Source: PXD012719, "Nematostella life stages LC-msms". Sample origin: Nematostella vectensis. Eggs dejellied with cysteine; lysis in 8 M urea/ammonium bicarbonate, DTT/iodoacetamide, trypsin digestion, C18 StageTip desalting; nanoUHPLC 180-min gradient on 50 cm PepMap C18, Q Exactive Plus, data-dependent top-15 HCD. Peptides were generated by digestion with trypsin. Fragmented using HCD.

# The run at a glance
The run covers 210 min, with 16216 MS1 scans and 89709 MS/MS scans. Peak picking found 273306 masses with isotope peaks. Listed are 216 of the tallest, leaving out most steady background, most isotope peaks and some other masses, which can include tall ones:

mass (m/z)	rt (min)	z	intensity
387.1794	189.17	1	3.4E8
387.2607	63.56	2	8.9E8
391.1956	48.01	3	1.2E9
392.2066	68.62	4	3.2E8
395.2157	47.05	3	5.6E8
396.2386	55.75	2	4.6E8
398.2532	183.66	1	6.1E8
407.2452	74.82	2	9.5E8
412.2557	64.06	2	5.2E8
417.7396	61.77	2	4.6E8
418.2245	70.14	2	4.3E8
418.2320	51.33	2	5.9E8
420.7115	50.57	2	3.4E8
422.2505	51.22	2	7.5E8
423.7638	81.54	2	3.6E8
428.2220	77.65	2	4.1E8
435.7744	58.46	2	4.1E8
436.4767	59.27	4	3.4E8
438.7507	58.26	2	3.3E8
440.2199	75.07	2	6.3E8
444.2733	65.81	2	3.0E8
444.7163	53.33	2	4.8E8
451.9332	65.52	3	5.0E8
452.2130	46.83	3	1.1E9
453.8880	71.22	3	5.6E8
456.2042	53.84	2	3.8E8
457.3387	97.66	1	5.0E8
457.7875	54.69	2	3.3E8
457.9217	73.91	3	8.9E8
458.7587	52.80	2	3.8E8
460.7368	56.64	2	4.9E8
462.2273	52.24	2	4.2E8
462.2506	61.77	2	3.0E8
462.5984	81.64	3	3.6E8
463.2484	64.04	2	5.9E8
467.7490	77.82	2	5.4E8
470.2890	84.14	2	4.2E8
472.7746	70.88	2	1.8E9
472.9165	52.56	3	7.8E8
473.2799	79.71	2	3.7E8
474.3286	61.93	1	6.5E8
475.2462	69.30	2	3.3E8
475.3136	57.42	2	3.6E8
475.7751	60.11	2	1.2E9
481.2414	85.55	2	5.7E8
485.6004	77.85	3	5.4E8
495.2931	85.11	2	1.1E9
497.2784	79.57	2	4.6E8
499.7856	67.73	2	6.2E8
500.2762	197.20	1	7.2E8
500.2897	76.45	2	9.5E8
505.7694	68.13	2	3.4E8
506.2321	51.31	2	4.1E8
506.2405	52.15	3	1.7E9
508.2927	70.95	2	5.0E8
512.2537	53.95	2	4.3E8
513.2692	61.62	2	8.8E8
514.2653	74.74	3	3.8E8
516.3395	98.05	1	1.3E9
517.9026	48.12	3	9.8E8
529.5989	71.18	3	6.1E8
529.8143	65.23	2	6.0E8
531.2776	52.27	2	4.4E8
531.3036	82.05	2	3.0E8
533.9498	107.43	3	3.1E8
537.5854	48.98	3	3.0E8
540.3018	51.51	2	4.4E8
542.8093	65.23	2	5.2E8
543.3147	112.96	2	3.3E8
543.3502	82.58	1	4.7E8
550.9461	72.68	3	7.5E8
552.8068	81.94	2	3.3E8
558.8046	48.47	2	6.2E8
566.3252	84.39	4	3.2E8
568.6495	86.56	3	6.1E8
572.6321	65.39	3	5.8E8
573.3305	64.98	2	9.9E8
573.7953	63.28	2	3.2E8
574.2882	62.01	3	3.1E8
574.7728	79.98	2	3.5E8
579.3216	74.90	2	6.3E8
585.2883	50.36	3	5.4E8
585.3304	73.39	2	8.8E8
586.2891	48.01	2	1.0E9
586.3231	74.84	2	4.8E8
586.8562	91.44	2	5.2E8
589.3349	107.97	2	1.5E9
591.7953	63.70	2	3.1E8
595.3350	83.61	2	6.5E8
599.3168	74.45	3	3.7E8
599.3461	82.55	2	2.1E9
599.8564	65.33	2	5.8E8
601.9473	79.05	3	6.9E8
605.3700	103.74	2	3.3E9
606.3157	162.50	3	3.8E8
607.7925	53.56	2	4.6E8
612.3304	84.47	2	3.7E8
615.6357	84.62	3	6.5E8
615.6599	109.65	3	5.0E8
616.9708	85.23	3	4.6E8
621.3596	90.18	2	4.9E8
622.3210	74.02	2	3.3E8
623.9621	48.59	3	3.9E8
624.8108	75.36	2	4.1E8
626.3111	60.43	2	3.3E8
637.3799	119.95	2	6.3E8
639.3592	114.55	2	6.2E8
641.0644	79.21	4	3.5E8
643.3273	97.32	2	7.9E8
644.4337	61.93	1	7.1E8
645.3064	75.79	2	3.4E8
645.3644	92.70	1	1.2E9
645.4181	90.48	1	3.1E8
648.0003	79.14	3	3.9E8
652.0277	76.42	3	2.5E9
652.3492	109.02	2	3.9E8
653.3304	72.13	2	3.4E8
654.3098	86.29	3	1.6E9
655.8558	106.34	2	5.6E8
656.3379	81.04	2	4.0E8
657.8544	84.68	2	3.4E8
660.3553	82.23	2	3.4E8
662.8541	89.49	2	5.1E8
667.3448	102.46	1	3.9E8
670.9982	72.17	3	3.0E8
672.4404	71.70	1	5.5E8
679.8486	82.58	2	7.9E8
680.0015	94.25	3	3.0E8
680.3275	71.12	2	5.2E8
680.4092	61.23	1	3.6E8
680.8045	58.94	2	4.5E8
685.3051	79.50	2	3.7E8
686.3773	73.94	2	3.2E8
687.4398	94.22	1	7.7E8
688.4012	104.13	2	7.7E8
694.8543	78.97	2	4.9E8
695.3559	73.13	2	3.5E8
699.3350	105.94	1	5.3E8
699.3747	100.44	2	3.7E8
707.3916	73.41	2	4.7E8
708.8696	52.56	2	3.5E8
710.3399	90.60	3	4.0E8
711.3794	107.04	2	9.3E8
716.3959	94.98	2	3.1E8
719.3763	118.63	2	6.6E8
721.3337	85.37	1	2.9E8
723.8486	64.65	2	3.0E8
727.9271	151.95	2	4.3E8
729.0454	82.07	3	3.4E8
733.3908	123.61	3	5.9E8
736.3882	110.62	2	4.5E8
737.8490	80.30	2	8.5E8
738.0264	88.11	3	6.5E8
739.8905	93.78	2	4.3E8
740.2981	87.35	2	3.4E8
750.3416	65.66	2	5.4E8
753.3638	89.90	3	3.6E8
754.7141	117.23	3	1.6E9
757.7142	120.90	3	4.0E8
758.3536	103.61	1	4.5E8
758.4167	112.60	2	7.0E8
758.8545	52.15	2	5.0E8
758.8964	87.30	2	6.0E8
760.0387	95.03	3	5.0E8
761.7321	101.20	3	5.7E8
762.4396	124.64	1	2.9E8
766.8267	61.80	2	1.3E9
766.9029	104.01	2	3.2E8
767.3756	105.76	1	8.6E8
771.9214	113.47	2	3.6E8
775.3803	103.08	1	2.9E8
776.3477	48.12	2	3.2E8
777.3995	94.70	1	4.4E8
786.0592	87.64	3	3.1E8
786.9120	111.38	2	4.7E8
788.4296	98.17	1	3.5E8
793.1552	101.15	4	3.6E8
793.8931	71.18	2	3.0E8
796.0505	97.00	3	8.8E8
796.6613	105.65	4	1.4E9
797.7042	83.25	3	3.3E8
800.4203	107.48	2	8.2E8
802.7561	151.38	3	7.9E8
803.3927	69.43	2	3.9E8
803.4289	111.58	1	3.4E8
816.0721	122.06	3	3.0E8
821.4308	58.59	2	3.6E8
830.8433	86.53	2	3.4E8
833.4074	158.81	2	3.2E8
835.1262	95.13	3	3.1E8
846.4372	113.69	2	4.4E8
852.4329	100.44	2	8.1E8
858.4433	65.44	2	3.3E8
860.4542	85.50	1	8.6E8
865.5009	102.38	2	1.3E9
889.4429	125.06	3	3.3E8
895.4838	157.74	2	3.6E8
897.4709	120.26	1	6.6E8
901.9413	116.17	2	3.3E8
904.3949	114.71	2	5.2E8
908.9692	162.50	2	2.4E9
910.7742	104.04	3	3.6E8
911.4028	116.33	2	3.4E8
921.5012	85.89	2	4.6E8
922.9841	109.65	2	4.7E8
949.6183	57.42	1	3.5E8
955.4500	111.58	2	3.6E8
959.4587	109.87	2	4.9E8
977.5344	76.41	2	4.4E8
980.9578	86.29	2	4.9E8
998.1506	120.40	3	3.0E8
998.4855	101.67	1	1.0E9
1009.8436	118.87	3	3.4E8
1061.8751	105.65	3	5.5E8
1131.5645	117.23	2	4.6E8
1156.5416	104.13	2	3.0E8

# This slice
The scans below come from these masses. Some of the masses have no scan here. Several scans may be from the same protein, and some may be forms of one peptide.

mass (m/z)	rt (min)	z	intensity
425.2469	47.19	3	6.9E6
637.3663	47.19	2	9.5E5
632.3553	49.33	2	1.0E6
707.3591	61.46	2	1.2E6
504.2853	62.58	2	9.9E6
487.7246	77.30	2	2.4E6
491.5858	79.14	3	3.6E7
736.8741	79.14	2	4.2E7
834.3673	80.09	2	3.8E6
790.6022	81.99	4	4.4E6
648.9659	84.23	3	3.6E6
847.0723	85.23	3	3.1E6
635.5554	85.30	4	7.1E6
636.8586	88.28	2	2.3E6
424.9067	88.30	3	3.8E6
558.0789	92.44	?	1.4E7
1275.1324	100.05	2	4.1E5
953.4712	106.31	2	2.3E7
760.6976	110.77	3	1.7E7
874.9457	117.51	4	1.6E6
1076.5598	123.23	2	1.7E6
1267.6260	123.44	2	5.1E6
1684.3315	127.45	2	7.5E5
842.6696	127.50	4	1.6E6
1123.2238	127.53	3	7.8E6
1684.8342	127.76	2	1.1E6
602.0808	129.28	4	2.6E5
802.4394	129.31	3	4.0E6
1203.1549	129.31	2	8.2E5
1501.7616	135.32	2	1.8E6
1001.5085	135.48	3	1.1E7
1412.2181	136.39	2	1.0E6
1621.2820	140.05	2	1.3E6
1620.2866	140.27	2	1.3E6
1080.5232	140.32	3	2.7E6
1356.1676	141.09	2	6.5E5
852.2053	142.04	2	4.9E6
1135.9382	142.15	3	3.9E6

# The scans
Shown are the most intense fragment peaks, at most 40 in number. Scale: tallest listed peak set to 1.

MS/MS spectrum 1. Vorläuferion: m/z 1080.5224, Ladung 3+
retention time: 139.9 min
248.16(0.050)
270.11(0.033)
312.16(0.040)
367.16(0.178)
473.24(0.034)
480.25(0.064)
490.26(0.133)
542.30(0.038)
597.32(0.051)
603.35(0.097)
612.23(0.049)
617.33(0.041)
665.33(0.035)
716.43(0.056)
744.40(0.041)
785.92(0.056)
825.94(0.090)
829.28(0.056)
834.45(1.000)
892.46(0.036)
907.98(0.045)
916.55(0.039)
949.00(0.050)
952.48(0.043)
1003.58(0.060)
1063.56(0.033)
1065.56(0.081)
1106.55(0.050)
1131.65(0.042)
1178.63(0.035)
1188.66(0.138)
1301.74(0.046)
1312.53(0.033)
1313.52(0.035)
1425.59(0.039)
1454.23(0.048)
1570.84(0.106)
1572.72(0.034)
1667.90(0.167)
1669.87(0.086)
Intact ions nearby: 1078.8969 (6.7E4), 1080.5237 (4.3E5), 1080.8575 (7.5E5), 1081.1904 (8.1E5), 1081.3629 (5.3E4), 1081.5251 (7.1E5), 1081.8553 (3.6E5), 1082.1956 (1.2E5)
Assignment: AFDDYGC(+57.02)PDVTALFPPGDIGGASSLIINQTK
P(correct): 99%
Annotated peaks: 248.16 y2+, 270.11 internal PGD, 312.16 internal PDV, 367.16 internal PPGD, 473.24 y4-NH3+, 480.25 internal PPGDI, 490.26 y4+, 597.32 internal PDVTAL, 603.35 y5+, 612.23 b5+, 716.43 y6+, 785.92 y16++, 825.94 y17-NH3++, 829.28 b7+, 834.45 y17++, 907.98 y18++, 916.55 y8+, 1003.58 y9+, 1131.65 y11+, 1188.66 y12+, 1301.74 y13+, 1312.53 b12+, 1313.52 b12+ isotope, 1425.59 b13+, 1570.84 y16+, 1667.90 y17+

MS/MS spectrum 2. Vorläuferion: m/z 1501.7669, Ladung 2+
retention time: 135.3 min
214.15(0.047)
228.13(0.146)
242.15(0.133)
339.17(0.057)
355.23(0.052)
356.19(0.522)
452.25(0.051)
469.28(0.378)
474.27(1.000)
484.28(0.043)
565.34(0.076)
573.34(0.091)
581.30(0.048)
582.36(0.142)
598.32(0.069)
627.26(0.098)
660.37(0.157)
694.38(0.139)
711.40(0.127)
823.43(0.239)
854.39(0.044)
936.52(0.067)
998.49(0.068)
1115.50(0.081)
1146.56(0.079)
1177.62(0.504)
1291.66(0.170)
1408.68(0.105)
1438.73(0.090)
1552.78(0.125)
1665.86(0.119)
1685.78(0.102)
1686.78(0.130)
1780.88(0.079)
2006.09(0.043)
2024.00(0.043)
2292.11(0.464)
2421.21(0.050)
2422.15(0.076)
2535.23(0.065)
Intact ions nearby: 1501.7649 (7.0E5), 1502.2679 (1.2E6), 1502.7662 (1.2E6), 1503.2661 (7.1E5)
Assignment: NIQILEPGDELDLNFNPGSIYSVPTTR
P(correct): 99%
Annotated peaks: 214.15 internal IQ-CO, 228.13 b2+, 242.15 internal IQ, 339.17 b3-NH3+, 355.23 internal IQI, 356.19 b3+, 452.25 b4-NH3+, 469.28 b4+, 474.27 y4+, 484.28 internal QILE, 565.34 b5-NH3+, 573.34 y5+, 582.36 b5+, 627.26 internal PGDELD, 660.37 y6+, 694.38 b6-NH3+, 711.40 b6+, 823.43 y7+, 936.52 y8+, 1146.56 y21++, 1177.62 y11+, 1291.66 y12+, 1438.73 y13+, 1552.78 y14+, 1665.86 y15+, 1780.88 y16+, 2292.11 y21+

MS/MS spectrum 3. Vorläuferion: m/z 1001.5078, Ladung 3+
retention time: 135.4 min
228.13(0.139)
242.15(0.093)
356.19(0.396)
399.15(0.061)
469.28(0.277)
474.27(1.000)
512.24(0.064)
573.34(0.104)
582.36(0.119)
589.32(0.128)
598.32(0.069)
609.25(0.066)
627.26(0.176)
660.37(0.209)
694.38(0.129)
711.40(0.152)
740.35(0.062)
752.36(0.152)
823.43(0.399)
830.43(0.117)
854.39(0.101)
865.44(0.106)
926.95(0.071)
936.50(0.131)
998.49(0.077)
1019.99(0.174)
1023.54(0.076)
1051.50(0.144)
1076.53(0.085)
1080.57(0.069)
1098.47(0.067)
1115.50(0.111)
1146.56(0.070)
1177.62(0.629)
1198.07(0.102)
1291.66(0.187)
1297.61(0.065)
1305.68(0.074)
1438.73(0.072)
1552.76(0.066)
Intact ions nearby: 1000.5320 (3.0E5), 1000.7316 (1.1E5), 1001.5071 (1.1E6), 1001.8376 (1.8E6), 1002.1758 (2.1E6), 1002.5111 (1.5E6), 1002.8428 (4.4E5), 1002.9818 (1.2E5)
The same neutral mass as scan 2, in a different charge state and at about the same time. Shared peaks include that scan's y5+, y6+, y7+, y11+, y12+, y13+, y14+ and y21++.
Assignment: NIQILEPGDELDLNFNPGSIYSVPTTR
P(correct): 99%
Annotated peaks: 228.13 b2+, 242.15 internal IQ, 356.19 b3+, 399.15 internal EPGD, 469.28 b4+, 474.27 y4+, 512.24 internal PGDEL, 573.34 y5+, 582.36 b5+, 589.32 y11++, 627.26 internal PGDELD, 660.37 y6+, 694.38 b6-NH3+, 711.40 b6+, 823.43 y7+, 1023.54 y9+, 1080.57 y10+, 1146.56 y21++, 1177.62 y11+, 1291.66 y12+, 1438.73 y13+, 1552.76 y14+

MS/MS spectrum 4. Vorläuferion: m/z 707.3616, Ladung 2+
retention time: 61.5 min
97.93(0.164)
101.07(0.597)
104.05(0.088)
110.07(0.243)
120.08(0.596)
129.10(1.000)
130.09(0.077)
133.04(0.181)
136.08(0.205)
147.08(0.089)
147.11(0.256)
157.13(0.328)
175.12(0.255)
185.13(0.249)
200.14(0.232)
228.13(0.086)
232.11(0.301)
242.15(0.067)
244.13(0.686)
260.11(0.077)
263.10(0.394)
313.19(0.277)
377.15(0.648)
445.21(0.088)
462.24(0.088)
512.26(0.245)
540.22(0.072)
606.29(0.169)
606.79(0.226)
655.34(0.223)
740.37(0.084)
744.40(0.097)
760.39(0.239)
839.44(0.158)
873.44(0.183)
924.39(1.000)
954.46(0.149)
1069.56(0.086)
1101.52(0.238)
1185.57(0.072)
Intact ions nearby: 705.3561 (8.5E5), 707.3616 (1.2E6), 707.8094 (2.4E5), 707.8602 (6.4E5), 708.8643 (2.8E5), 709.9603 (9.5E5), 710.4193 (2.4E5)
Assignment: ALQFDVEVHNNK
P(correct): 99%
Annotated peaks: 101.07 Imm-Q, 110.07 Imm-H, 120.08 Imm-F, 129.10 y1-H2O+, 130.09 y1-NH3+, 147.11 y1+, 157.13 a2+, 185.13 b2+, 244.13 y2-NH3+, 313.19 b3+, 512.26 y4+, 606.29 y10-H2O++, 606.79 y10-NH3++, 740.37 y6+, 839.44 y7+, 954.46 y8+, 1101.52 y9+

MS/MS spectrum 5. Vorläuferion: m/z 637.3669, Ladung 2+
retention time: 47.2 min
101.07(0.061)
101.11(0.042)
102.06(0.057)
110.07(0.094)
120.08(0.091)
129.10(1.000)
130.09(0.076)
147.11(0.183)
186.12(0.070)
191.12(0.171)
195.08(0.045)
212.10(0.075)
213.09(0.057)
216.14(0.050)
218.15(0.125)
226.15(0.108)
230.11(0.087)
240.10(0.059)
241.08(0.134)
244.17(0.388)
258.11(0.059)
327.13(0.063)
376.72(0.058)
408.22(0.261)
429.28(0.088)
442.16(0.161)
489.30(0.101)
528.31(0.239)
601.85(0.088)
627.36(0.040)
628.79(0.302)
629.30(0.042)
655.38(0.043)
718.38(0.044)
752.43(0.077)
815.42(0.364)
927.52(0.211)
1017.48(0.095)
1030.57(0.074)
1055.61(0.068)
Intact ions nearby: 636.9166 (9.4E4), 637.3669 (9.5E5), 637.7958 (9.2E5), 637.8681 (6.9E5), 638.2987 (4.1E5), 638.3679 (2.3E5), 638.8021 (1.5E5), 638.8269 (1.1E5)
Assignment: AFKGDNLVGKPK
P(correct): 99%
Annotated peaks: 101.11 Imm-K, 120.08 Imm-F, 129.10 y1-H2O+, 130.09 y1-NH3+, 147.11 y1+, 191.12 a2+, 226.15 y2-H2O+, 244.17 y2+, 429.28 y4+, 528.31 y10++, 601.85 y11++, 927.52 y9+, 1030.57 b10+, 1055.61 y10+

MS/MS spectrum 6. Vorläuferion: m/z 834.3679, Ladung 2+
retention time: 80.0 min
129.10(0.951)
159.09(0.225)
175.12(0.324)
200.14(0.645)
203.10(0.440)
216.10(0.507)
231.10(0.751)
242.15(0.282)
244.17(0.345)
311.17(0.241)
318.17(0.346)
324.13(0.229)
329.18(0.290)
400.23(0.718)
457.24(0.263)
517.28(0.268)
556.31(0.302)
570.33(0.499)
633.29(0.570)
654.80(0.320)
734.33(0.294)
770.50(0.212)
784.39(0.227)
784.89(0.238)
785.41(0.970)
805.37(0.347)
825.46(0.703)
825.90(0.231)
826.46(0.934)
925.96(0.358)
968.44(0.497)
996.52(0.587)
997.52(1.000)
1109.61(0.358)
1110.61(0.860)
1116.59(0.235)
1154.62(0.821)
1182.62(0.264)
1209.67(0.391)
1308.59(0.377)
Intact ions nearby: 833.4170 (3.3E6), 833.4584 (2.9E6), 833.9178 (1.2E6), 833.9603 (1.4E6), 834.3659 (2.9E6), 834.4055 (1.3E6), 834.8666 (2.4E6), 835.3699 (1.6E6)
Assignment: TEEPGWYATPEEMK
P(correct): 90%
Annotated peaks: 129.10 y1-H2O+, 159.09 Imm-W, 203.10 a2+, 231.10 b2+, 633.29 y5+, 654.80 y11++, 734.33 y6+, 805.37 y7+, 968.44 y8+, 1308.59 y11+

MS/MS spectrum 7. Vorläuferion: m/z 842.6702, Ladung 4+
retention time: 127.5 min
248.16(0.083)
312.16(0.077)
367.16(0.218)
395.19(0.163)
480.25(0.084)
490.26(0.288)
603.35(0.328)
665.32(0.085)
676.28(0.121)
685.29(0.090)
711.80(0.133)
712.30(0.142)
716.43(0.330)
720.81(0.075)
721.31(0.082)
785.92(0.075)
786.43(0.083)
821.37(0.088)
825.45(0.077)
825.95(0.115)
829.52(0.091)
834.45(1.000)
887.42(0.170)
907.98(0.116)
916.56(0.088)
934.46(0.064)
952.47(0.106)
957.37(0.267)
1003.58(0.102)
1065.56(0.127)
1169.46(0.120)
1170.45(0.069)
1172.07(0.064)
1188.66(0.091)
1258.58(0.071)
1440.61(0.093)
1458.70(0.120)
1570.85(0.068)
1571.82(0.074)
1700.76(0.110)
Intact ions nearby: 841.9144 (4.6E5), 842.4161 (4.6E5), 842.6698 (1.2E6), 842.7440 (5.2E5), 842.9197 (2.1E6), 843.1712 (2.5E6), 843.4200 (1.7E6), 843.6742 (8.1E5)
Relative to scan 1, the neutral mass is about 128.11 Da heavier. Recurring here: scan 1's y5+, y6+, y9+, y12+, y16+, y16++, y17++ and y18++. Shifted by that mass: scan 1's b7+ to 957.37 (b8+ here), b12+ to 1440.61 (b13+ here).
Assignment: KAFDDYGC(+57.02)PDVTALFPPGDIGGASSLIINQTK
P(correct): 90%
Annotated peaks: 248.16 y2+, 312.16 internal PDV, 367.16 internal PPGD, 480.25 internal PPGDI, 490.26 y4+, 603.35 y5+, 676.28 b12-H2O++, 685.29 b12++, 711.80 b13-H2O++, 712.30 b13-NH3++, 716.43 y6+, 720.81 b13++, 721.31 b13++ isotope, 785.92 y16++, 786.43 y16++ isotope, 825.45 y17-H2O++, 825.95 y17-NH3++, 834.45 y17++, 907.98 y18++, 957.37 b8+, 1003.58 y9+, 1169.46 b10+, 1188.66 y12+, 1440.61 b13+, 1570.85 y16+, 1700.76 b15+

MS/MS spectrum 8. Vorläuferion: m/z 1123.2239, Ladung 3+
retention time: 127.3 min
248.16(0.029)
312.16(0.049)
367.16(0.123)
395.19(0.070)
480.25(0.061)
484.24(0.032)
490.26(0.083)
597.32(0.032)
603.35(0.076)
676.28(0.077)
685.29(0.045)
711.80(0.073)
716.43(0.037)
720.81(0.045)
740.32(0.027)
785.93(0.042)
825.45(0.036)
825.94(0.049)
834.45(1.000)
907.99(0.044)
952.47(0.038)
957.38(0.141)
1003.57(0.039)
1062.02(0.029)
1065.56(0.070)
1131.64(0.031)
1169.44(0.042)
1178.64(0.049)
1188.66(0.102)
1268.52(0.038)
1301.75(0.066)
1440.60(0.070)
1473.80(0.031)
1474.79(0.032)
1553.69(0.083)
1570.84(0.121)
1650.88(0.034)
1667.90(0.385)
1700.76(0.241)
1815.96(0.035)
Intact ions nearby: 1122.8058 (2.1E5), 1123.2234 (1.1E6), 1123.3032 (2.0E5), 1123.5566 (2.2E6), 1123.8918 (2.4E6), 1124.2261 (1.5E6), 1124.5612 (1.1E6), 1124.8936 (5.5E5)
Same neutral mass as scan 7, in a different charge state and at about the same time. Shared peaks include that scan's y5+, y6+, y9+, y12+, y16+, y16++, y17++ and y18++.
Assignment: KAFDDYGC(+57.02)PDVTALFPPGDIGGASSLIINQTK
P(correct): 99%
Annotated peaks: 248.16 y2+, 312.16 internal PDV, 367.16 internal PPGD, 480.25 internal PPGDI, 484.24 internal PDVTA, 490.26 y4+, 597.32 internal PDVTAL, 603.35 y5+, 676.28 b12-H2O++, 685.29 b12++, 711.80 b13-H2O++, 716.43 y6+, 720.81 b13++, 740.32 b6+, 785.93 y16++, 825.45 y17-H2O++, 825.94 y17-NH3++, 834.45 y17++, 907.99 y18++, 957.38 b8+, 1003.57 y9+, 1131.64 y11+, 1169.44 b10+, 1188.66 y12+, 1268.52 b11+, 1301.75 y13+, 1440.60 b13+, 1473.80 y15+, 1474.79 y15+ isotope, 1553.69 b14+, 1570.84 y16+, 1650.88 y17-NH3+, 1667.90 y17+, 1700.76 b15+

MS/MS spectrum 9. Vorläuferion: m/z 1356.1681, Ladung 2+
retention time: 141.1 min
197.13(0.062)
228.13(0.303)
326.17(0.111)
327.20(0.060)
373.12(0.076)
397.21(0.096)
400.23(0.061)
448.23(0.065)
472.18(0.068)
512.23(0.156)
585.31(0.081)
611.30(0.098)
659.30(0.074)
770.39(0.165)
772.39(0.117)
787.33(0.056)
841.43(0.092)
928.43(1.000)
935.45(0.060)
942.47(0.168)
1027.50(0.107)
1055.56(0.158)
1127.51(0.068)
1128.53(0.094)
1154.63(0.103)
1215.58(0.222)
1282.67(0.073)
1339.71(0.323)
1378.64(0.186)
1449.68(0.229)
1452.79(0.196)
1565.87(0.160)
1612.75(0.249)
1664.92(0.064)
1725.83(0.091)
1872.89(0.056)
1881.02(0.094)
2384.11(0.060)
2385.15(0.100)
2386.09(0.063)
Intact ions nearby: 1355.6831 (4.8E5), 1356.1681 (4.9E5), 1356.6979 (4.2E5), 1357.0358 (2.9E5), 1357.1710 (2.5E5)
Assignment: VQVPVEADFLYAYSTVPGYYSWR via the M+1 peak
P(correct): 99%
Annotated peaks: 197.13 internal VP, 228.13 b2+, 326.17 internal PVE, 327.20 b3+, 397.21 internal PVEA, 448.23 y3+, 512.23 internal PVEAD, 611.30 y4+, 659.30 internal PVEADF, 928.43 y7+, 1027.50 y8+, 1215.58 y10+, 1378.64 y11+, 1449.68 y12+, 1612.75 y13+, 1725.83 y14+, 1872.89 y15+, 2384.11 y20+

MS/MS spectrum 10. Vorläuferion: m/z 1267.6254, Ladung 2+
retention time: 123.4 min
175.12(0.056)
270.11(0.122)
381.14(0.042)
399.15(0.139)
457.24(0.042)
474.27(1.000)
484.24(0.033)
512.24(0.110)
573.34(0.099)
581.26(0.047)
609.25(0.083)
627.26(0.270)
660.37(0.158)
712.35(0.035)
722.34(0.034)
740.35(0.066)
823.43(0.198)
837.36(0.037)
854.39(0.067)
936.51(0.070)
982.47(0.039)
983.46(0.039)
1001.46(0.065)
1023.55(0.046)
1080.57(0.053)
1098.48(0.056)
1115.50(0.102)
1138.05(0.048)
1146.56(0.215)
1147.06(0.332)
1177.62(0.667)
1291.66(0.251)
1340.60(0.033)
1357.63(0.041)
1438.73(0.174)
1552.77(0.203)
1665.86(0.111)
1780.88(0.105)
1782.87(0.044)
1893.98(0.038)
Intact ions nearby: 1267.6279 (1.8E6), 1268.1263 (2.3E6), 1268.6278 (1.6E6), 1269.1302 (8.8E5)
Against scan 3, the neutral mass is about 468.27 Da lighter. Shared peaks include scan 3's y7+, y9+, y10+, y11+, y12+, y13+, y14+ and y21++.
Assignment: LEPGDELDLNFNPGSIYSVPTTR
P(correct): 99%
Annotated peaks: 175.12 y1+, 270.11 internal PGD, 399.15 internal EPGD, 457.24 y4-NH3+, 474.27 y4+, 484.24 a5+, 512.24 b5+, 573.34 y5+, 627.26 internal PGDELD, 660.37 y6+, 823.43 y7+, 936.51 y8+, 982.47 b9+, 1023.55 y9+, 1080.57 y10+, 1138.05 y21-NH3++, 1146.56 y21++, 1147.06 y21++ isotope, 1177.62 y11+, 1291.66 y12+, 1340.60 b12-NH3+, 1357.63 b12+, 1438.73 y13+, 1552.77 y14+, 1665.86 y15+, 1780.88 y16+, 1893.98 y17+

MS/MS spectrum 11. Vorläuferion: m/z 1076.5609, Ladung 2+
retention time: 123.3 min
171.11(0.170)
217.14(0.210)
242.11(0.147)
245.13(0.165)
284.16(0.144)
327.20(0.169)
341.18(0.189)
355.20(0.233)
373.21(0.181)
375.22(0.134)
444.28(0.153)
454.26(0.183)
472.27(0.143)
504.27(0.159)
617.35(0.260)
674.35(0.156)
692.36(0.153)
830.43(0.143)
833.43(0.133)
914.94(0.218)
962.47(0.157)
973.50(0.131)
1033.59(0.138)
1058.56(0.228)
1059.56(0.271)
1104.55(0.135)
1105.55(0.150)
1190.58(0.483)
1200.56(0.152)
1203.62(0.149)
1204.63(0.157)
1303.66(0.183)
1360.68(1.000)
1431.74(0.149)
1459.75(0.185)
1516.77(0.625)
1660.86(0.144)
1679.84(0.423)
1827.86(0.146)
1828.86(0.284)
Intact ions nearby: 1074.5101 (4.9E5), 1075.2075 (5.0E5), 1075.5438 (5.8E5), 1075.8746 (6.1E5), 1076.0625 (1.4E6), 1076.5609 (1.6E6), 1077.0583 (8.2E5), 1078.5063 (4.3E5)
Assignment: VASTLYGVGILDETDLEDIK via the M+1 peak
P(correct): 99%
Annotated peaks: 171.11 b2+, 327.20 internal GVGI, 341.18 b4-H2O+, 373.21 internal ASTL, 375.22 y3+, 444.28 a5+, 454.26 b5-H2O+, 472.27 b5+, 504.27 y4+, 617.35 y5+, 674.35 b7-H2O+, 692.36 b7+, 833.43 y7+, 962.47 y8+, 1190.58 y10+, 1303.66 y11+, 1360.68 y12+, 1459.75 y13+, 1516.77 y14+, 1679.84 y15+

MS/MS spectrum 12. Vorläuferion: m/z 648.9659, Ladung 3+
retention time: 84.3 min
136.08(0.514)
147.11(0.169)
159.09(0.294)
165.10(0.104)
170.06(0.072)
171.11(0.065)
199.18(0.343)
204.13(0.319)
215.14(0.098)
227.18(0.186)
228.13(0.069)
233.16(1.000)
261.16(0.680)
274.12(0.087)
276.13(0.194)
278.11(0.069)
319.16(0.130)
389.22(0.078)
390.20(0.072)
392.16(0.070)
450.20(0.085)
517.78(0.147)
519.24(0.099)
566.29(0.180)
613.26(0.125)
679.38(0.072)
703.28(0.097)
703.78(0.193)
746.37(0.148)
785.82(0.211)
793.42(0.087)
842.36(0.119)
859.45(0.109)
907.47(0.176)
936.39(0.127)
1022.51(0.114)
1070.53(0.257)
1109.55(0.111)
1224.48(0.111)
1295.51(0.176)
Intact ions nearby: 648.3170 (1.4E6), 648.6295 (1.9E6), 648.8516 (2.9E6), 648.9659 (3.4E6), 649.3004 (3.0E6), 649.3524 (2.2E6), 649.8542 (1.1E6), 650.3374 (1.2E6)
Assignment: IFIFQAC(+57.02)QGHEYMDGK via the M+1 peak
P(correct): 99%
Annotated peaks: 136.08 Imm-Y, 147.11 y1+, 204.13 y2+, 233.16 a2+, 261.16 b2+, 276.13 internal FQ, 319.16 y3+, 389.22 internal IFQ, 450.20 y4+, 613.26 y5+, 703.28 y12-H2O++, 703.78 y12-NH3++, 785.82 y13++, 842.36 y14++, 936.39 y8+, 1224.48 y10+, 1295.51 y11+

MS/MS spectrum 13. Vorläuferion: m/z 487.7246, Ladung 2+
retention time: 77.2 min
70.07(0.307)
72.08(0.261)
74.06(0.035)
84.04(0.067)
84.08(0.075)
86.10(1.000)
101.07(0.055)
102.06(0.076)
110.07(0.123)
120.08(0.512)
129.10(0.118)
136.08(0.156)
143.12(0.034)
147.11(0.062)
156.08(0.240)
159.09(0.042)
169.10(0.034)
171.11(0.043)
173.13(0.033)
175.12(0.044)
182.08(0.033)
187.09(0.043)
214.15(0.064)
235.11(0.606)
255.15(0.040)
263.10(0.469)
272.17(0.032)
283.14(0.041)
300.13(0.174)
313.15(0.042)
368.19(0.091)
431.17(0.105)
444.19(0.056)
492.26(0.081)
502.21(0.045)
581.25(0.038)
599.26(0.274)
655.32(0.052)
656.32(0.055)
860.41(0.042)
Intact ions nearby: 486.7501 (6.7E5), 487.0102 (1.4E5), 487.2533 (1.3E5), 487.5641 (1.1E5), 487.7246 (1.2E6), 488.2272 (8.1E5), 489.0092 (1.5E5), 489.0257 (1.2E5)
Assignment: DFLPASGMH
P(correct): 99%
Annotated peaks: 70.07 Imm-P, 86.10 Imm-L/I, 110.07 Imm-H, 120.08 Imm-F, 156.08 y1+, 169.10 internal PA, 235.11 a2+, 263.10 b2+, 300.13 y6++, 313.15 internal PASG, 431.17 y4+, 444.19 internal PASGM, 502.21 y5+, 581.25 y6-H2O+, 599.26 y6+

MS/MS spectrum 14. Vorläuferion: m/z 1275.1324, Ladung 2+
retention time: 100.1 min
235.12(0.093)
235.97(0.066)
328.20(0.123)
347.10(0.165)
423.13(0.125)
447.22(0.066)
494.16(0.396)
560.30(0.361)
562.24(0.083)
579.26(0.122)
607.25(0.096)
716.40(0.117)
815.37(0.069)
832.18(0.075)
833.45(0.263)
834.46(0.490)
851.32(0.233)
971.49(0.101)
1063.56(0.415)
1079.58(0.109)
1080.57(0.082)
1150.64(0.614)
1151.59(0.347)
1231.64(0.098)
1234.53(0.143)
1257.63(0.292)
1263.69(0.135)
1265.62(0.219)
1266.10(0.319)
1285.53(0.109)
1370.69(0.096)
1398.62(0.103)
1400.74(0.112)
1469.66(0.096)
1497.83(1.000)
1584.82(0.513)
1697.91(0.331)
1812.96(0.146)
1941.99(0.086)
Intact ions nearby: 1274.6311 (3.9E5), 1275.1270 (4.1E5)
Assignment: FC(+57.02)DALEDISPHLASYLRPSQTK via the M+1 peak
P(correct): 99%
Annotated peaks: 347.10 internal C(+57.02)DA, 423.13 b3+, 494.16 b4+, 560.30 y5+, 607.25 b5+, 716.40 y6+, 851.32 b7+, 971.49 y17++, 1063.56 y19++, 1079.58 y9+, 1150.64 y10+, 1263.69 y11+, 1265.62 p-H2O++, 1266.10 p-NH3++, 1285.53 b11+, 1398.62 b12+, 1400.74 y12+, 1469.66 b13+, 1497.83 y13+, 1584.82 y14+, 1697.91 y15+, 1812.96 y16+, 1941.99 y17+

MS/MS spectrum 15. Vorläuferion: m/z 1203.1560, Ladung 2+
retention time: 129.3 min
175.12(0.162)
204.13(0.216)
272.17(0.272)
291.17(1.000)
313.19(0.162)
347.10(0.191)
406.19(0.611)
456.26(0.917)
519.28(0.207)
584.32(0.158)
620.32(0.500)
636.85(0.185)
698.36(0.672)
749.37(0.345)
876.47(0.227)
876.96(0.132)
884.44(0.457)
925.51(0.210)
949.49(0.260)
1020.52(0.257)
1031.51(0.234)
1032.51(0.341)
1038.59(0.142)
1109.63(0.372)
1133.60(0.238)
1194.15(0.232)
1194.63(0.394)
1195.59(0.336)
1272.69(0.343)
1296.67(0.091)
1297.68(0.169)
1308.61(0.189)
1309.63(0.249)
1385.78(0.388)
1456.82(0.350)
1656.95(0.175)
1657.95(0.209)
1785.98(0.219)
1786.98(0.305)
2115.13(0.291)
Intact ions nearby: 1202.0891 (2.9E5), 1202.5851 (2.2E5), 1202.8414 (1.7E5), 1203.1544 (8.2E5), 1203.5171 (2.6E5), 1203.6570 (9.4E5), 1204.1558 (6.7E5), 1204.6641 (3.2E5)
Assignment: LAQLIDRDIAYLASLETIDSGK
P(correct): 99%
Annotated peaks: 204.13 y2+, 291.17 y3+, 313.19 b3+, 406.19 y4+, 456.26 internal RDIA, 519.28 y5+, 620.32 y6+, 636.85 b11++, 749.37 y7+, 876.47 y16++, 925.51 b8+, 949.49 y9+, 1020.52 y10+, 1038.59 b9+, 1109.63 b10+, 1133.60 y11+, 1194.15 p-H2O++, 1194.63 p-NH3++, 1272.69 b11+, 1296.67 y12+, 1385.78 b12+, 1456.82 b13+, 1656.95 b15+, 1657.95 b15+ isotope, 1785.98 b16+, 1786.98 b16+ isotope, 2115.13 b19+

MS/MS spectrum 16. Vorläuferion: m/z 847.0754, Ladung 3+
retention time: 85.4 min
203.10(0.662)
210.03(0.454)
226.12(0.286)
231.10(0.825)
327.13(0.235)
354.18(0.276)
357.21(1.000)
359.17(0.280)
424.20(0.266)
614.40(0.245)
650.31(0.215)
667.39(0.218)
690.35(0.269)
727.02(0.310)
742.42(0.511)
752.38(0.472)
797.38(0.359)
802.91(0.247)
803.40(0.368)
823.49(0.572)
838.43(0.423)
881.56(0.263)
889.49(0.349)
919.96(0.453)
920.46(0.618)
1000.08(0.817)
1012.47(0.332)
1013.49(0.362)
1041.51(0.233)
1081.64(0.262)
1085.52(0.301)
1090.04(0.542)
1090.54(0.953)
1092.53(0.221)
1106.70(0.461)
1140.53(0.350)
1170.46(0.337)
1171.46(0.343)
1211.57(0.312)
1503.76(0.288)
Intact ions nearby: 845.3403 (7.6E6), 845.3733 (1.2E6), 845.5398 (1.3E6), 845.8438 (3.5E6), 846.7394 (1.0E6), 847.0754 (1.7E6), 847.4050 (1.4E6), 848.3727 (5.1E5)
Assignment: TEEPGWYATPEEMKFPNDRLK via the M+1 peak
P(correct): 90%
Annotated peaks: 203.10 a2+, 231.10 b2+, 327.13 internal PND, 359.17 internal FPN, 727.02 y18+++, 742.42 y6+, 752.38 y12++, 802.91 y13++, 803.40 y13++ isotope, 838.43 y14++, 889.49 y7+, 919.96 y15++, 920.46 y15++ isotope, 1041.51 y17++, 1090.04 y18++, 1090.54 y18++ isotope, 1503.76 y12+

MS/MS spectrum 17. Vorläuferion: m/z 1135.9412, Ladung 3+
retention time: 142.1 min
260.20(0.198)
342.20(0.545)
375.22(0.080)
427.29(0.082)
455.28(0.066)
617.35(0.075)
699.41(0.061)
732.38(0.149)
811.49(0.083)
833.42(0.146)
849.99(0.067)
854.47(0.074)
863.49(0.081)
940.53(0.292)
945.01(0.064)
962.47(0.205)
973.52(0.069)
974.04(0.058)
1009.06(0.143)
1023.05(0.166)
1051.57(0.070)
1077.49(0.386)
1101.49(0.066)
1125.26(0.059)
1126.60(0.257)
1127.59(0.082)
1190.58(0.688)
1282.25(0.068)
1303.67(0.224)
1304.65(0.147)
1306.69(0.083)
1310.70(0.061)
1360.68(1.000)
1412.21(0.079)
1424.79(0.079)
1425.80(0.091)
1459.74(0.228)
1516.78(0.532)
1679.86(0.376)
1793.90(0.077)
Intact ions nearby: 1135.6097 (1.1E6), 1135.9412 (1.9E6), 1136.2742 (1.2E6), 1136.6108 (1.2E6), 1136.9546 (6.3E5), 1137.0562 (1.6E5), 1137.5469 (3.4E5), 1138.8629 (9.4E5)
Assignment: LDLIKDLEADKVASTLYGVGILDETDLEDIK via the M+1 peak
P(correct): 99%
Annotated peaks: 260.20 y2+, 342.20 b3+, 375.22 y3+, 427.29 a4+, 455.28 b4+, 617.35 y5+, 732.38 y6+, 811.49 b7+, 833.42 y7+, 854.47 b16-H2O++, 863.49 b16++, 940.53 b8+, 945.01 b17++, 962.47 y8+, 973.52 b18++, 1023.05 b19++, 1051.57 b20++, 1077.49 y9+, 1126.60 b10+, 1190.58 y10+, 1303.67 y11+, 1360.68 y12+, 1424.79 b13+, 1425.80 b13+ isotope, 1459.74 y13+, 1516.78 y14+

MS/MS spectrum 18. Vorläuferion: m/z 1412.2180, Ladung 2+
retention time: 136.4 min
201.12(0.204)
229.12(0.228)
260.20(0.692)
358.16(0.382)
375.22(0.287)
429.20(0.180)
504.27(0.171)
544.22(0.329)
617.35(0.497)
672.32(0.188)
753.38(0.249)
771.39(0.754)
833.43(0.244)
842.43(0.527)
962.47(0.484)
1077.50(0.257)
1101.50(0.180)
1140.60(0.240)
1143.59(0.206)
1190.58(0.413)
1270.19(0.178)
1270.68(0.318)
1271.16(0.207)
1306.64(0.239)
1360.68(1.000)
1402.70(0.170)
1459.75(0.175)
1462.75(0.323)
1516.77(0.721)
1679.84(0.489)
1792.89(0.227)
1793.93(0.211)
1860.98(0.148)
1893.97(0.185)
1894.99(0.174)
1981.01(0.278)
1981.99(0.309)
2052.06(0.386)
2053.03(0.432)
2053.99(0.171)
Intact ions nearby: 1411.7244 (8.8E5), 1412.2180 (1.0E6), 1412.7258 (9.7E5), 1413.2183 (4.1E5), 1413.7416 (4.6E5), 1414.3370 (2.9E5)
Assignment: DLEADKVASTLYGVGILDETDLEDIK via the M+1 peak
P(correct): 99%
Annotated peaks: 201.12 a2+, 229.12 b2+, 260.20 y2+, 358.16 b3+, 375.22 y3+, 429.20 b4+, 504.27 y4+, 544.22 b5+, 617.35 y5+, 672.32 b6+, 753.38 b7-H2O+, 771.39 b7+, 833.43 y7+, 842.43 b8+, 962.47 y8+, 1077.50 y9+, 1143.59 b11+, 1190.58 y10+, 1306.64 b12+, 1360.68 y12+, 1402.70 p-H2O++, 1459.75 y13+, 1462.75 b14+, 1516.77 y14+, 1679.84 y15+, 1893.97 y17+, 1981.01 y18+

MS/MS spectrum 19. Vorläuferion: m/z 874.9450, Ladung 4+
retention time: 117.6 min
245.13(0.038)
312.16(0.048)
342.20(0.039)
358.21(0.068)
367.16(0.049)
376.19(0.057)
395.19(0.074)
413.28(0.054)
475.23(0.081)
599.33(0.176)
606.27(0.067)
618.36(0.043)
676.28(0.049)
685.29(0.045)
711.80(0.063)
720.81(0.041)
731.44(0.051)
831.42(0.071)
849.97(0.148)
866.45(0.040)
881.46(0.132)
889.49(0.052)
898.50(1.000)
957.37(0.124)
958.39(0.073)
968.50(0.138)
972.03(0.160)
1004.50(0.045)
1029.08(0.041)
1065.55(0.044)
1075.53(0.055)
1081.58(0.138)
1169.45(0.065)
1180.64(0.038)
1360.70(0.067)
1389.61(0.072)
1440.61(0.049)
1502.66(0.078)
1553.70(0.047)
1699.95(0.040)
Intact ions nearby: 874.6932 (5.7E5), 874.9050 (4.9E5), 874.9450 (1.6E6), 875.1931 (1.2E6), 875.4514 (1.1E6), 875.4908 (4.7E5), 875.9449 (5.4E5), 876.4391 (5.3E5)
Assignment: KAFDDYGC(+57.02)PDVTALFPPGDIGGASSLIINQTKK via the M+1 peak
P(correct): 90%
Annotated peaks: 245.13 internal FP, 312.16 internal PDV, 358.21 internal LFP, 367.16 internal PPGD, 599.33 y18+++, 618.36 y5+, 676.28 b12-H2O++, 685.29 b12++, 711.80 b13-H2O++, 720.81 b13++, 731.44 y6+, 849.97 y17++, 889.49 y18-H2O++, 898.50 y18++, 957.37 b8+, 972.03 y19++, 1169.45 b10+, 1440.61 b13+, 1553.70 b14+

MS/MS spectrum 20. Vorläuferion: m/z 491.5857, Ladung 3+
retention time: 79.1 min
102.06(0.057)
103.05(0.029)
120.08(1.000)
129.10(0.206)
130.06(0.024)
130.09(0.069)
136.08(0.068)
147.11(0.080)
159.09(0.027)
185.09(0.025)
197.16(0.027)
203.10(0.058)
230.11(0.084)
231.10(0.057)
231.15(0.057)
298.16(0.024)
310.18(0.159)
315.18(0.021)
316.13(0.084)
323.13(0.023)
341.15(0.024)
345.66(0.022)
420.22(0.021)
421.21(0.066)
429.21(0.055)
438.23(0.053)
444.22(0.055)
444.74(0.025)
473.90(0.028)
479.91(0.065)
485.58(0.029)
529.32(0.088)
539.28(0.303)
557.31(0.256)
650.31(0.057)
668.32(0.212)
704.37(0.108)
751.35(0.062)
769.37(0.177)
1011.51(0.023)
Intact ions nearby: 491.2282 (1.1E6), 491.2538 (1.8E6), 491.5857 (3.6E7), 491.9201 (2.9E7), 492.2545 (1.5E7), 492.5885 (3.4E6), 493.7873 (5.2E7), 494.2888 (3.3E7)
Assignment: KWELFTETQYK
P(correct): 99%
Annotated peaks: 102.06 Imm-E, 120.08 Imm-F, 129.10 y1-H2O+, 130.09 y1-NH3+, 136.08 Imm-Y, 147.11 y1+, 159.09 Imm-W, 203.10 internal TE-CO, 230.11 internal TQ, 231.10 internal TE, 298.16 b2-NH3+, 310.18 y2+, 315.18 b2+, 316.13 internal WE, 420.22 y3-H2O+, 421.21 y3-NH3+, 429.21 internal WEL, 438.23 y3+, 444.22 b3+, 485.58 p-H2O+++, 539.28 y4+, 557.31 b4+, 650.31 y5-H2O+, 668.32 y5+, 704.37 b5+, 751.35 y6-H2O+, 769.37 y6+, 1011.51 y8-H2O+

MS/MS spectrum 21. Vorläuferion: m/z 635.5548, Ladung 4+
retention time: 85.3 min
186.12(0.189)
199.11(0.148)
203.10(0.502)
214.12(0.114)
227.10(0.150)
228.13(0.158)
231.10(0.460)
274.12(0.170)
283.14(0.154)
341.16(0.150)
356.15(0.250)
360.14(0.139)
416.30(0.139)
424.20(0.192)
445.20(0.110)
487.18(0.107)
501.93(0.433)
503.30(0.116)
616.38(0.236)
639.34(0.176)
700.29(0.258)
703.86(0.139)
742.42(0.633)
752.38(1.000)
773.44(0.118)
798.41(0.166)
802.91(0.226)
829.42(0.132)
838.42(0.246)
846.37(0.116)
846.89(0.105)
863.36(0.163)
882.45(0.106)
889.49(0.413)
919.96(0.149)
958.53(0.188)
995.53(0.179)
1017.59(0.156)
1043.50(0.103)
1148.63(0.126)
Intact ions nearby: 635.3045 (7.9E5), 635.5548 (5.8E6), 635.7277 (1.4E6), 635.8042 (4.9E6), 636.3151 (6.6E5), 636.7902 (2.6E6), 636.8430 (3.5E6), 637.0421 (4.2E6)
Assignment: TEEPGWYATPEEMKFPNDRLK via the M+1 peak
P(correct): 99%
Annotated peaks: 199.11 internal TP, 203.10 a2+, 227.10 internal EP, 231.10 b2+, 341.16 internal PGW, 356.15 internal EEP, 360.14 b3+, 416.30 y3+, 487.18 internal PEEM, 501.93 y12+++, 639.34 y10++, 700.29 b6+, 703.86 y11++, 742.42 y6+, 752.38 y12++, 802.91 y13++, 829.42 y14-H2O++, 838.42 y14++, 863.36 b7+, 889.49 y7+, 919.96 y15++, 1017.59 y8+, 1148.63 y9+

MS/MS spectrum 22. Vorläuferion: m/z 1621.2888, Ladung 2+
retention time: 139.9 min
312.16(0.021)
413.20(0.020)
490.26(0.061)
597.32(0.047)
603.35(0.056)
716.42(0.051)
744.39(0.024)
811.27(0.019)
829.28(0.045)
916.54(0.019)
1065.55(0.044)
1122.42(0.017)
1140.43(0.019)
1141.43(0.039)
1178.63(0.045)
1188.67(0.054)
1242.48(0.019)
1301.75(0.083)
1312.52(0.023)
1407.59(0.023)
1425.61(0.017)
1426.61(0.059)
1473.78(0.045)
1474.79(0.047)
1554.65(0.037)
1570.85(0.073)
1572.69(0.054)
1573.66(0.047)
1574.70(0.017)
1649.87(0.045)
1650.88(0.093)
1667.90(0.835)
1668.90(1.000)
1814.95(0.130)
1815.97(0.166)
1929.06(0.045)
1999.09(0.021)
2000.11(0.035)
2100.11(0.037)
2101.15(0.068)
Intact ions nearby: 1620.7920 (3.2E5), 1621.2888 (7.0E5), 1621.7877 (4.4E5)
Assignment: AFDDYGC(+57.02)PDVTALFPPGDIGGASSLIINQTK via the M+2 peak
P(correct): 90%
Annotated peaks: 312.16 internal PDV, 413.20 internal PDVT, 490.26 y4+, 597.32 internal PDVTAL, 603.35 y5+, 716.42 y6+, 811.27 b7-H2O+, 829.28 b7+, 916.54 y8+, 1122.42 b10-H2O+, 1140.43 b10+, 1141.43 b10+ isotope, 1188.67 y12+, 1301.75 y13+, 1312.52 b12+, 1407.59 b13-H2O+, 1425.61 b13+, 1426.61 b13+ isotope, 1473.78 y15+, 1474.79 y15+ isotope, 1554.65 b14-H2O+, 1570.85 y16+, 1572.69 b14+, 1649.87 y17-H2O+, 1650.88 y17-NH3+, 1667.90 y17+, 1668.90 y17+ isotope, 1814.95 y18+, 1815.97 y18+ isotope, 1999.09 y20+, 2100.11 y21+

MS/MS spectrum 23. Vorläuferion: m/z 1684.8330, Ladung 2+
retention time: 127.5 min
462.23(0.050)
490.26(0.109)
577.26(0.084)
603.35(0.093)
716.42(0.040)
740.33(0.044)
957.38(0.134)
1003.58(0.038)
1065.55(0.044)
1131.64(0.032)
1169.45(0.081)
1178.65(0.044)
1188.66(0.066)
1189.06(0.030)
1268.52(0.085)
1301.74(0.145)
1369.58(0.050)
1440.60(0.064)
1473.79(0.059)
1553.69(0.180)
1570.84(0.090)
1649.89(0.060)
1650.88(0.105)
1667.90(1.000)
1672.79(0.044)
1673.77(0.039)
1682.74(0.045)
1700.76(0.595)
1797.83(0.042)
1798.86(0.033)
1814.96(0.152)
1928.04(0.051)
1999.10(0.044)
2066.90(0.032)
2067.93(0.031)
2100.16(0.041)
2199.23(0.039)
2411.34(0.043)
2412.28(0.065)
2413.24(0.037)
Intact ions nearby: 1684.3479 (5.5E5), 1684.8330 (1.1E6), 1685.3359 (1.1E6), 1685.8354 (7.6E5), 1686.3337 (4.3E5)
Assignment: KAFDDYGC(+57.02)PDVTALFPPGDIGGASSLIINQTK via the M+1 peak
P(correct): 99%
Annotated peaks: 462.23 b4+, 490.26 y4+, 577.26 b5+, 603.35 y5+, 716.42 y6+, 740.33 b6+, 957.38 b8+, 1003.58 y9+, 1131.64 y11+, 1169.45 b10+, 1188.66 y12+, 1268.52 b11+, 1301.74 y13+, 1369.58 b12+, 1440.60 b13+, 1473.79 y15+, 1553.69 b14+, 1570.84 y16+, 1649.89 y17-H2O+, 1650.88 y17-NH3+, 1667.90 y17+, 1682.74 b15-H2O+, 1700.76 b15+, 1797.83 b16+, 1814.96 y18+, 1928.04 y19+, 1999.10 y20+, 2066.90 b19+, 2100.16 y21+

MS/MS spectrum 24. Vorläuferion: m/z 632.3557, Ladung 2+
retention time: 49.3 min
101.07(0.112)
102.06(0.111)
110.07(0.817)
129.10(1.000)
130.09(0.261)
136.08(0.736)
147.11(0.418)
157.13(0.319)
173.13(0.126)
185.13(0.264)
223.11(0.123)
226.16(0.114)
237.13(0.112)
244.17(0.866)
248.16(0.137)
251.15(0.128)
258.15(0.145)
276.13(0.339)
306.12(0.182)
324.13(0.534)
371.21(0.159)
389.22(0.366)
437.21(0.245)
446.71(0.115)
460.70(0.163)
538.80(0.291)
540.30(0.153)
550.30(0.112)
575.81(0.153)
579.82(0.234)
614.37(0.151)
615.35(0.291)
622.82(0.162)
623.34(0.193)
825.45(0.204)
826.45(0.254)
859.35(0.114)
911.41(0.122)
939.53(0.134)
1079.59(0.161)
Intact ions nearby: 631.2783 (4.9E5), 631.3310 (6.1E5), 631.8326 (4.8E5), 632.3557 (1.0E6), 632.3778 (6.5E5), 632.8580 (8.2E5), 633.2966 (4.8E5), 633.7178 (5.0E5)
Assignment: LASYLRPSQTK
P(correct): 65%
Also possible: anything else [35%]
Annotated peaks: 101.07 Imm-Q, 129.10 y1-H2O+, 130.09 y1-NH3+, 136.08 Imm-Y, 147.11 y1+, 157.13 a2+, 185.13 b2+, 244.17 a3+, 248.16 y2+, 540.30 y9++, 550.30 b10-H2O++, 575.81 y10++, 1079.59 y9+

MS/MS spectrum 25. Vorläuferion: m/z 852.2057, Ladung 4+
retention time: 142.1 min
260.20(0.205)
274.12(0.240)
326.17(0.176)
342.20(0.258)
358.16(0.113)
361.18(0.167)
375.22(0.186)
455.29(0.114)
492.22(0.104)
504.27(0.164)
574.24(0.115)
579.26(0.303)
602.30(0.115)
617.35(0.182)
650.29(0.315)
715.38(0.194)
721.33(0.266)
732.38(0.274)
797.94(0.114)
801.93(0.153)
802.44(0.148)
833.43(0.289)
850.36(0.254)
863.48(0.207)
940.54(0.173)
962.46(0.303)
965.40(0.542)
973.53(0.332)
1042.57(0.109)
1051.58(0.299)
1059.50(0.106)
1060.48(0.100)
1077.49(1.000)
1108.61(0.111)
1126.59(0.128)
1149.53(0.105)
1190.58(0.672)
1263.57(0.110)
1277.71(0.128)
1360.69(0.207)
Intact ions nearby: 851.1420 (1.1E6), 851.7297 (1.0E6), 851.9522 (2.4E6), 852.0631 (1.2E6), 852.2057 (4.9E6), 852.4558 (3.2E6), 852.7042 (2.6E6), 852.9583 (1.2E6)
Assignment: LDLIKDLEADKVASTLYGVGILDETDLEDIK via the M+1 peak
P(correct): 99%
Annotated peaks: 260.20 y2+, 342.20 b3+, 358.16 internal DLE, 375.22 y3+, 455.29 b4+, 504.27 y4+, 617.35 y5+, 732.38 y6+, 797.94 b15-H2O++, 833.43 y7+, 863.48 b16++, 940.54 b8+, 962.46 y8+, 973.53 b18++, 1042.57 b20-H2O++, 1051.58 b20++, 1059.50 y9-H2O+, 1060.48 y9-NH3+, 1077.49 y9+, 1126.59 b10+, 1190.58 y10+, 1360.69 y12+

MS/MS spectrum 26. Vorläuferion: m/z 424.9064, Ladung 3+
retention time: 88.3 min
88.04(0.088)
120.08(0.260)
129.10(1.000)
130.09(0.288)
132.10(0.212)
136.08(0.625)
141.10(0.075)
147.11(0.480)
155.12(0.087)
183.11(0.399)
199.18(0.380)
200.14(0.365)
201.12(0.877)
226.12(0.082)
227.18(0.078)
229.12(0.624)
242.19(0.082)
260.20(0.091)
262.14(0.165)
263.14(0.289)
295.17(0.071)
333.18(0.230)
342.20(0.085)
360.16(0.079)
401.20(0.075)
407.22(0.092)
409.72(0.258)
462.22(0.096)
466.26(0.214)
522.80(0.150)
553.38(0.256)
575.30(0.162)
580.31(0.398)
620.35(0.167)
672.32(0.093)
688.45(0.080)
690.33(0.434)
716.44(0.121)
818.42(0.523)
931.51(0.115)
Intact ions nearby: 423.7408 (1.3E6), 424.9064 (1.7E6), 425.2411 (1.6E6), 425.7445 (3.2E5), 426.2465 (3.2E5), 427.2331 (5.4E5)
Assignment: LDLIKDLEADK
P(correct): 99%
Annotated peaks: 88.04 Imm-D, 129.10 y1-H2O+, 130.09 y1-NH3+, 147.11 y1+, 199.18 internal LI-CO, 201.12 a2+, 227.18 internal LI, 229.12 b2+, 242.19 internal IK, 262.14 y2+, 333.18 y3+, 342.20 b3+, 401.20 y7-NH3++, 409.72 y7++, 462.22 y4+, 466.26 y8++, 522.80 y9++, 575.30 y5+, 580.31 y10++, 672.32 y6-H2O+, 690.33 y6+, 818.42 y7+, 931.51 y8+

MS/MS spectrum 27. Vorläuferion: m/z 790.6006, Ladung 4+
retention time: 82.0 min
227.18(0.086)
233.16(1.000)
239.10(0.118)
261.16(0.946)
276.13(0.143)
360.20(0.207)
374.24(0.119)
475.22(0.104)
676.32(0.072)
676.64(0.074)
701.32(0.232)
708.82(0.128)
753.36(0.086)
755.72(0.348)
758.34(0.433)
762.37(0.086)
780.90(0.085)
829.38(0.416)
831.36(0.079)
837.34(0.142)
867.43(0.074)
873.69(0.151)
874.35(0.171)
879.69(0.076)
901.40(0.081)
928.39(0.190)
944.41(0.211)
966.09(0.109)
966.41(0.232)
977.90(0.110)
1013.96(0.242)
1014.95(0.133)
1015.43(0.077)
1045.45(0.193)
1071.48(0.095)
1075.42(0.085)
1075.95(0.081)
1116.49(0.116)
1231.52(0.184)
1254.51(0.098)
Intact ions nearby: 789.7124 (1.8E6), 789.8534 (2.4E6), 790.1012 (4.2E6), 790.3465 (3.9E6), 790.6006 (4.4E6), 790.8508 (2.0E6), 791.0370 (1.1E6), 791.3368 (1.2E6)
Assignment: IFIFQAC(+57.02)QGHEYMDGKDATDAGPEDANR via the M+3 peak
P(correct): 90%
Also possible: IFIFQ(+0.98)AC(+57.02)QGHEYMDGKDATDAGPEDANR via the M+2 peak [5%]
Either deamidation, or the instrument picked a heavier isotope.
Annotated peaks (first sequence): 233.16 a2+, 261.16 b2+, 276.13 internal FQ, 360.20 y3+, 374.24 b3+, 475.22 y4+, 701.32 y6+, 708.82 y14++, 758.34 y7+, 829.38 y8+, 928.39 y25+++, 944.41 y9+, 977.90 y18++, 1045.45 y10+, 1116.49 y11+, 1231.52 y12+, 1254.51 y23++

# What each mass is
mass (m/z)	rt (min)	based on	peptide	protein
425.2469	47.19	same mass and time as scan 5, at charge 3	AFKGDNLVGKPK	Caspase-3 (A7S364)
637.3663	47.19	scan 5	AFKGDNLVGKPK	Caspase-3 (A7S364)
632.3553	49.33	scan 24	LASYLRPSQTK (uncertain)	Caspase-3 (A7S364), if the peptide is right
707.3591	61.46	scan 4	ALQFDVEVHNNK	Caspase-3 (A7S364)
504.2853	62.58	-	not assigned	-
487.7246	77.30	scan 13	DFLPASGMH	Caspase-3 (A7S364)
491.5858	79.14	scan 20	KWELFTETQYK	Uncharacterized protein (A7S577)
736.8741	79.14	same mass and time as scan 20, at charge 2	KWELFTETQYK	Uncharacterized protein (A7S577)
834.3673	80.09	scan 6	TEEPGWYATPEEMK	Uncharacterized protein (A7S577)
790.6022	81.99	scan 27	IFIFQAC(+57.02)QGHEYMDGKDATDAGPEDANR via the M+3 peak	Caspase-3 (A7S364)
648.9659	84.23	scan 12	IFIFQAC(+57.02)QGHEYMDGK via the M+1 peak	Caspase-3 (A7S364)
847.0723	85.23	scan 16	TEEPGWYATPEEMKFPNDRLK via the M+1 peak	Uncharacterized protein (A7S577)
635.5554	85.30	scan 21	TEEPGWYATPEEMKFPNDRLK via the M+1 peak	Uncharacterized protein (A7S577)
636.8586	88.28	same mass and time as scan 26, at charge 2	LDLIKDLEADK	Caspase-3 (A7S364)
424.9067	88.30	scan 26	LDLIKDLEADK	Caspase-3 (A7S364)
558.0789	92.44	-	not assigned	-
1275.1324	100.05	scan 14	FC(+57.02)DALEDISPHLASYLRPSQTK via the M+1 peak	Caspase-3 (A7S364)
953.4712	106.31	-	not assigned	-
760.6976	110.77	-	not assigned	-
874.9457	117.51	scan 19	KAFDDYGC(+57.02)PDVTALFPPGDIGGASSLIINQTKK via the M+1 peak	Uncharacterized protein (A7S577)
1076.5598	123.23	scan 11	VASTLYGVGILDETDLEDIK via the M+1 peak	Caspase-3 (A7S364)
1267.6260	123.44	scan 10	LEPGDELDLNFNPGSIYSVPTTR	Uncharacterized protein (A7S577)
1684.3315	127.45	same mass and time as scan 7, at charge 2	KAFDDYGC(+57.02)PDVTALFPPGDIGGASSLIINQTK	Uncharacterized protein (A7S577)
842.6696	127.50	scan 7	KAFDDYGC(+57.02)PDVTALFPPGDIGGASSLIINQTK	Uncharacterized protein (A7S577)
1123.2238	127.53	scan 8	KAFDDYGC(+57.02)PDVTALFPPGDIGGASSLIINQTK	Uncharacterized protein (A7S577)
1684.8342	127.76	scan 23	KAFDDYGC(+57.02)PDVTALFPPGDIGGASSLIINQTK via the M+1 peak	Uncharacterized protein (A7S577)
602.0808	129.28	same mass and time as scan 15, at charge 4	LAQLIDRDIAYLASLETIDSGK	Aldehyde dehydrogenase domain-containing protein (A7RSB4)
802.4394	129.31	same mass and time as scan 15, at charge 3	LAQLIDRDIAYLASLETIDSGK	Aldehyde dehydrogenase domain-containing protein (A7RSB4)
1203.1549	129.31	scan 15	LAQLIDRDIAYLASLETIDSGK	Aldehyde dehydrogenase domain-containing protein (A7RSB4)
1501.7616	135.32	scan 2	NIQILEPGDELDLNFNPGSIYSVPTTR	Uncharacterized protein (A7S577)
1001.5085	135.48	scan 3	NIQILEPGDELDLNFNPGSIYSVPTTR	Uncharacterized protein (A7S577)
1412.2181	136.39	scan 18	DLEADKVASTLYGVGILDETDLEDIK via the M+1 peak	Caspase-3 (A7S364)
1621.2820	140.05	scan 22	AFDDYGC(+57.02)PDVTALFPPGDIGGASSLIINQTK via the M+2 peak	Uncharacterized protein (A7S577)
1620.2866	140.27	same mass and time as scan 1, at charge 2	AFDDYGC(+57.02)PDVTALFPPGDIGGASSLIINQTK	Uncharacterized protein (A7S577)
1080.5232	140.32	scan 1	AFDDYGC(+57.02)PDVTALFPPGDIGGASSLIINQTK	Uncharacterized protein (A7S577)
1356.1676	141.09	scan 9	VQVPVEADFLYAYSTVPGYYSWR via the M+1 peak	Caspase-3 (A7S364)
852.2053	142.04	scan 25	LDLIKDLEADKVASTLYGVGILDETDLEDIK via the M+1 peak	Caspase-3 (A7S364)
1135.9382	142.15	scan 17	LDLIKDLEADKVASTLYGVGILDETDLEDIK via the M+1 peak	Caspase-3 (A7S364)

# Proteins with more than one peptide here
- Scans 1, 2, 3, 6, 7, 8, 10, 16, 19, 20, 21, 22 and 23: 8 peptides of Uncharacterized protein (NEMVEDRAFT_v1g206996, A7S577). These scans cover residues 61-87, 103-145 and 150-170 of its 175 residues.
- Scans 4, 5, 9, 11, 12, 13, 14, 17, 18, 25, 26 and 27: 11 peptides of Caspase-3 (NEMVEDRAFT_v1g234845, A7S364). These scans cover residues 14-44, 71-92, 165-173, 193-204 and 255-317 of its 392 residues. Scan 24 may belong here too.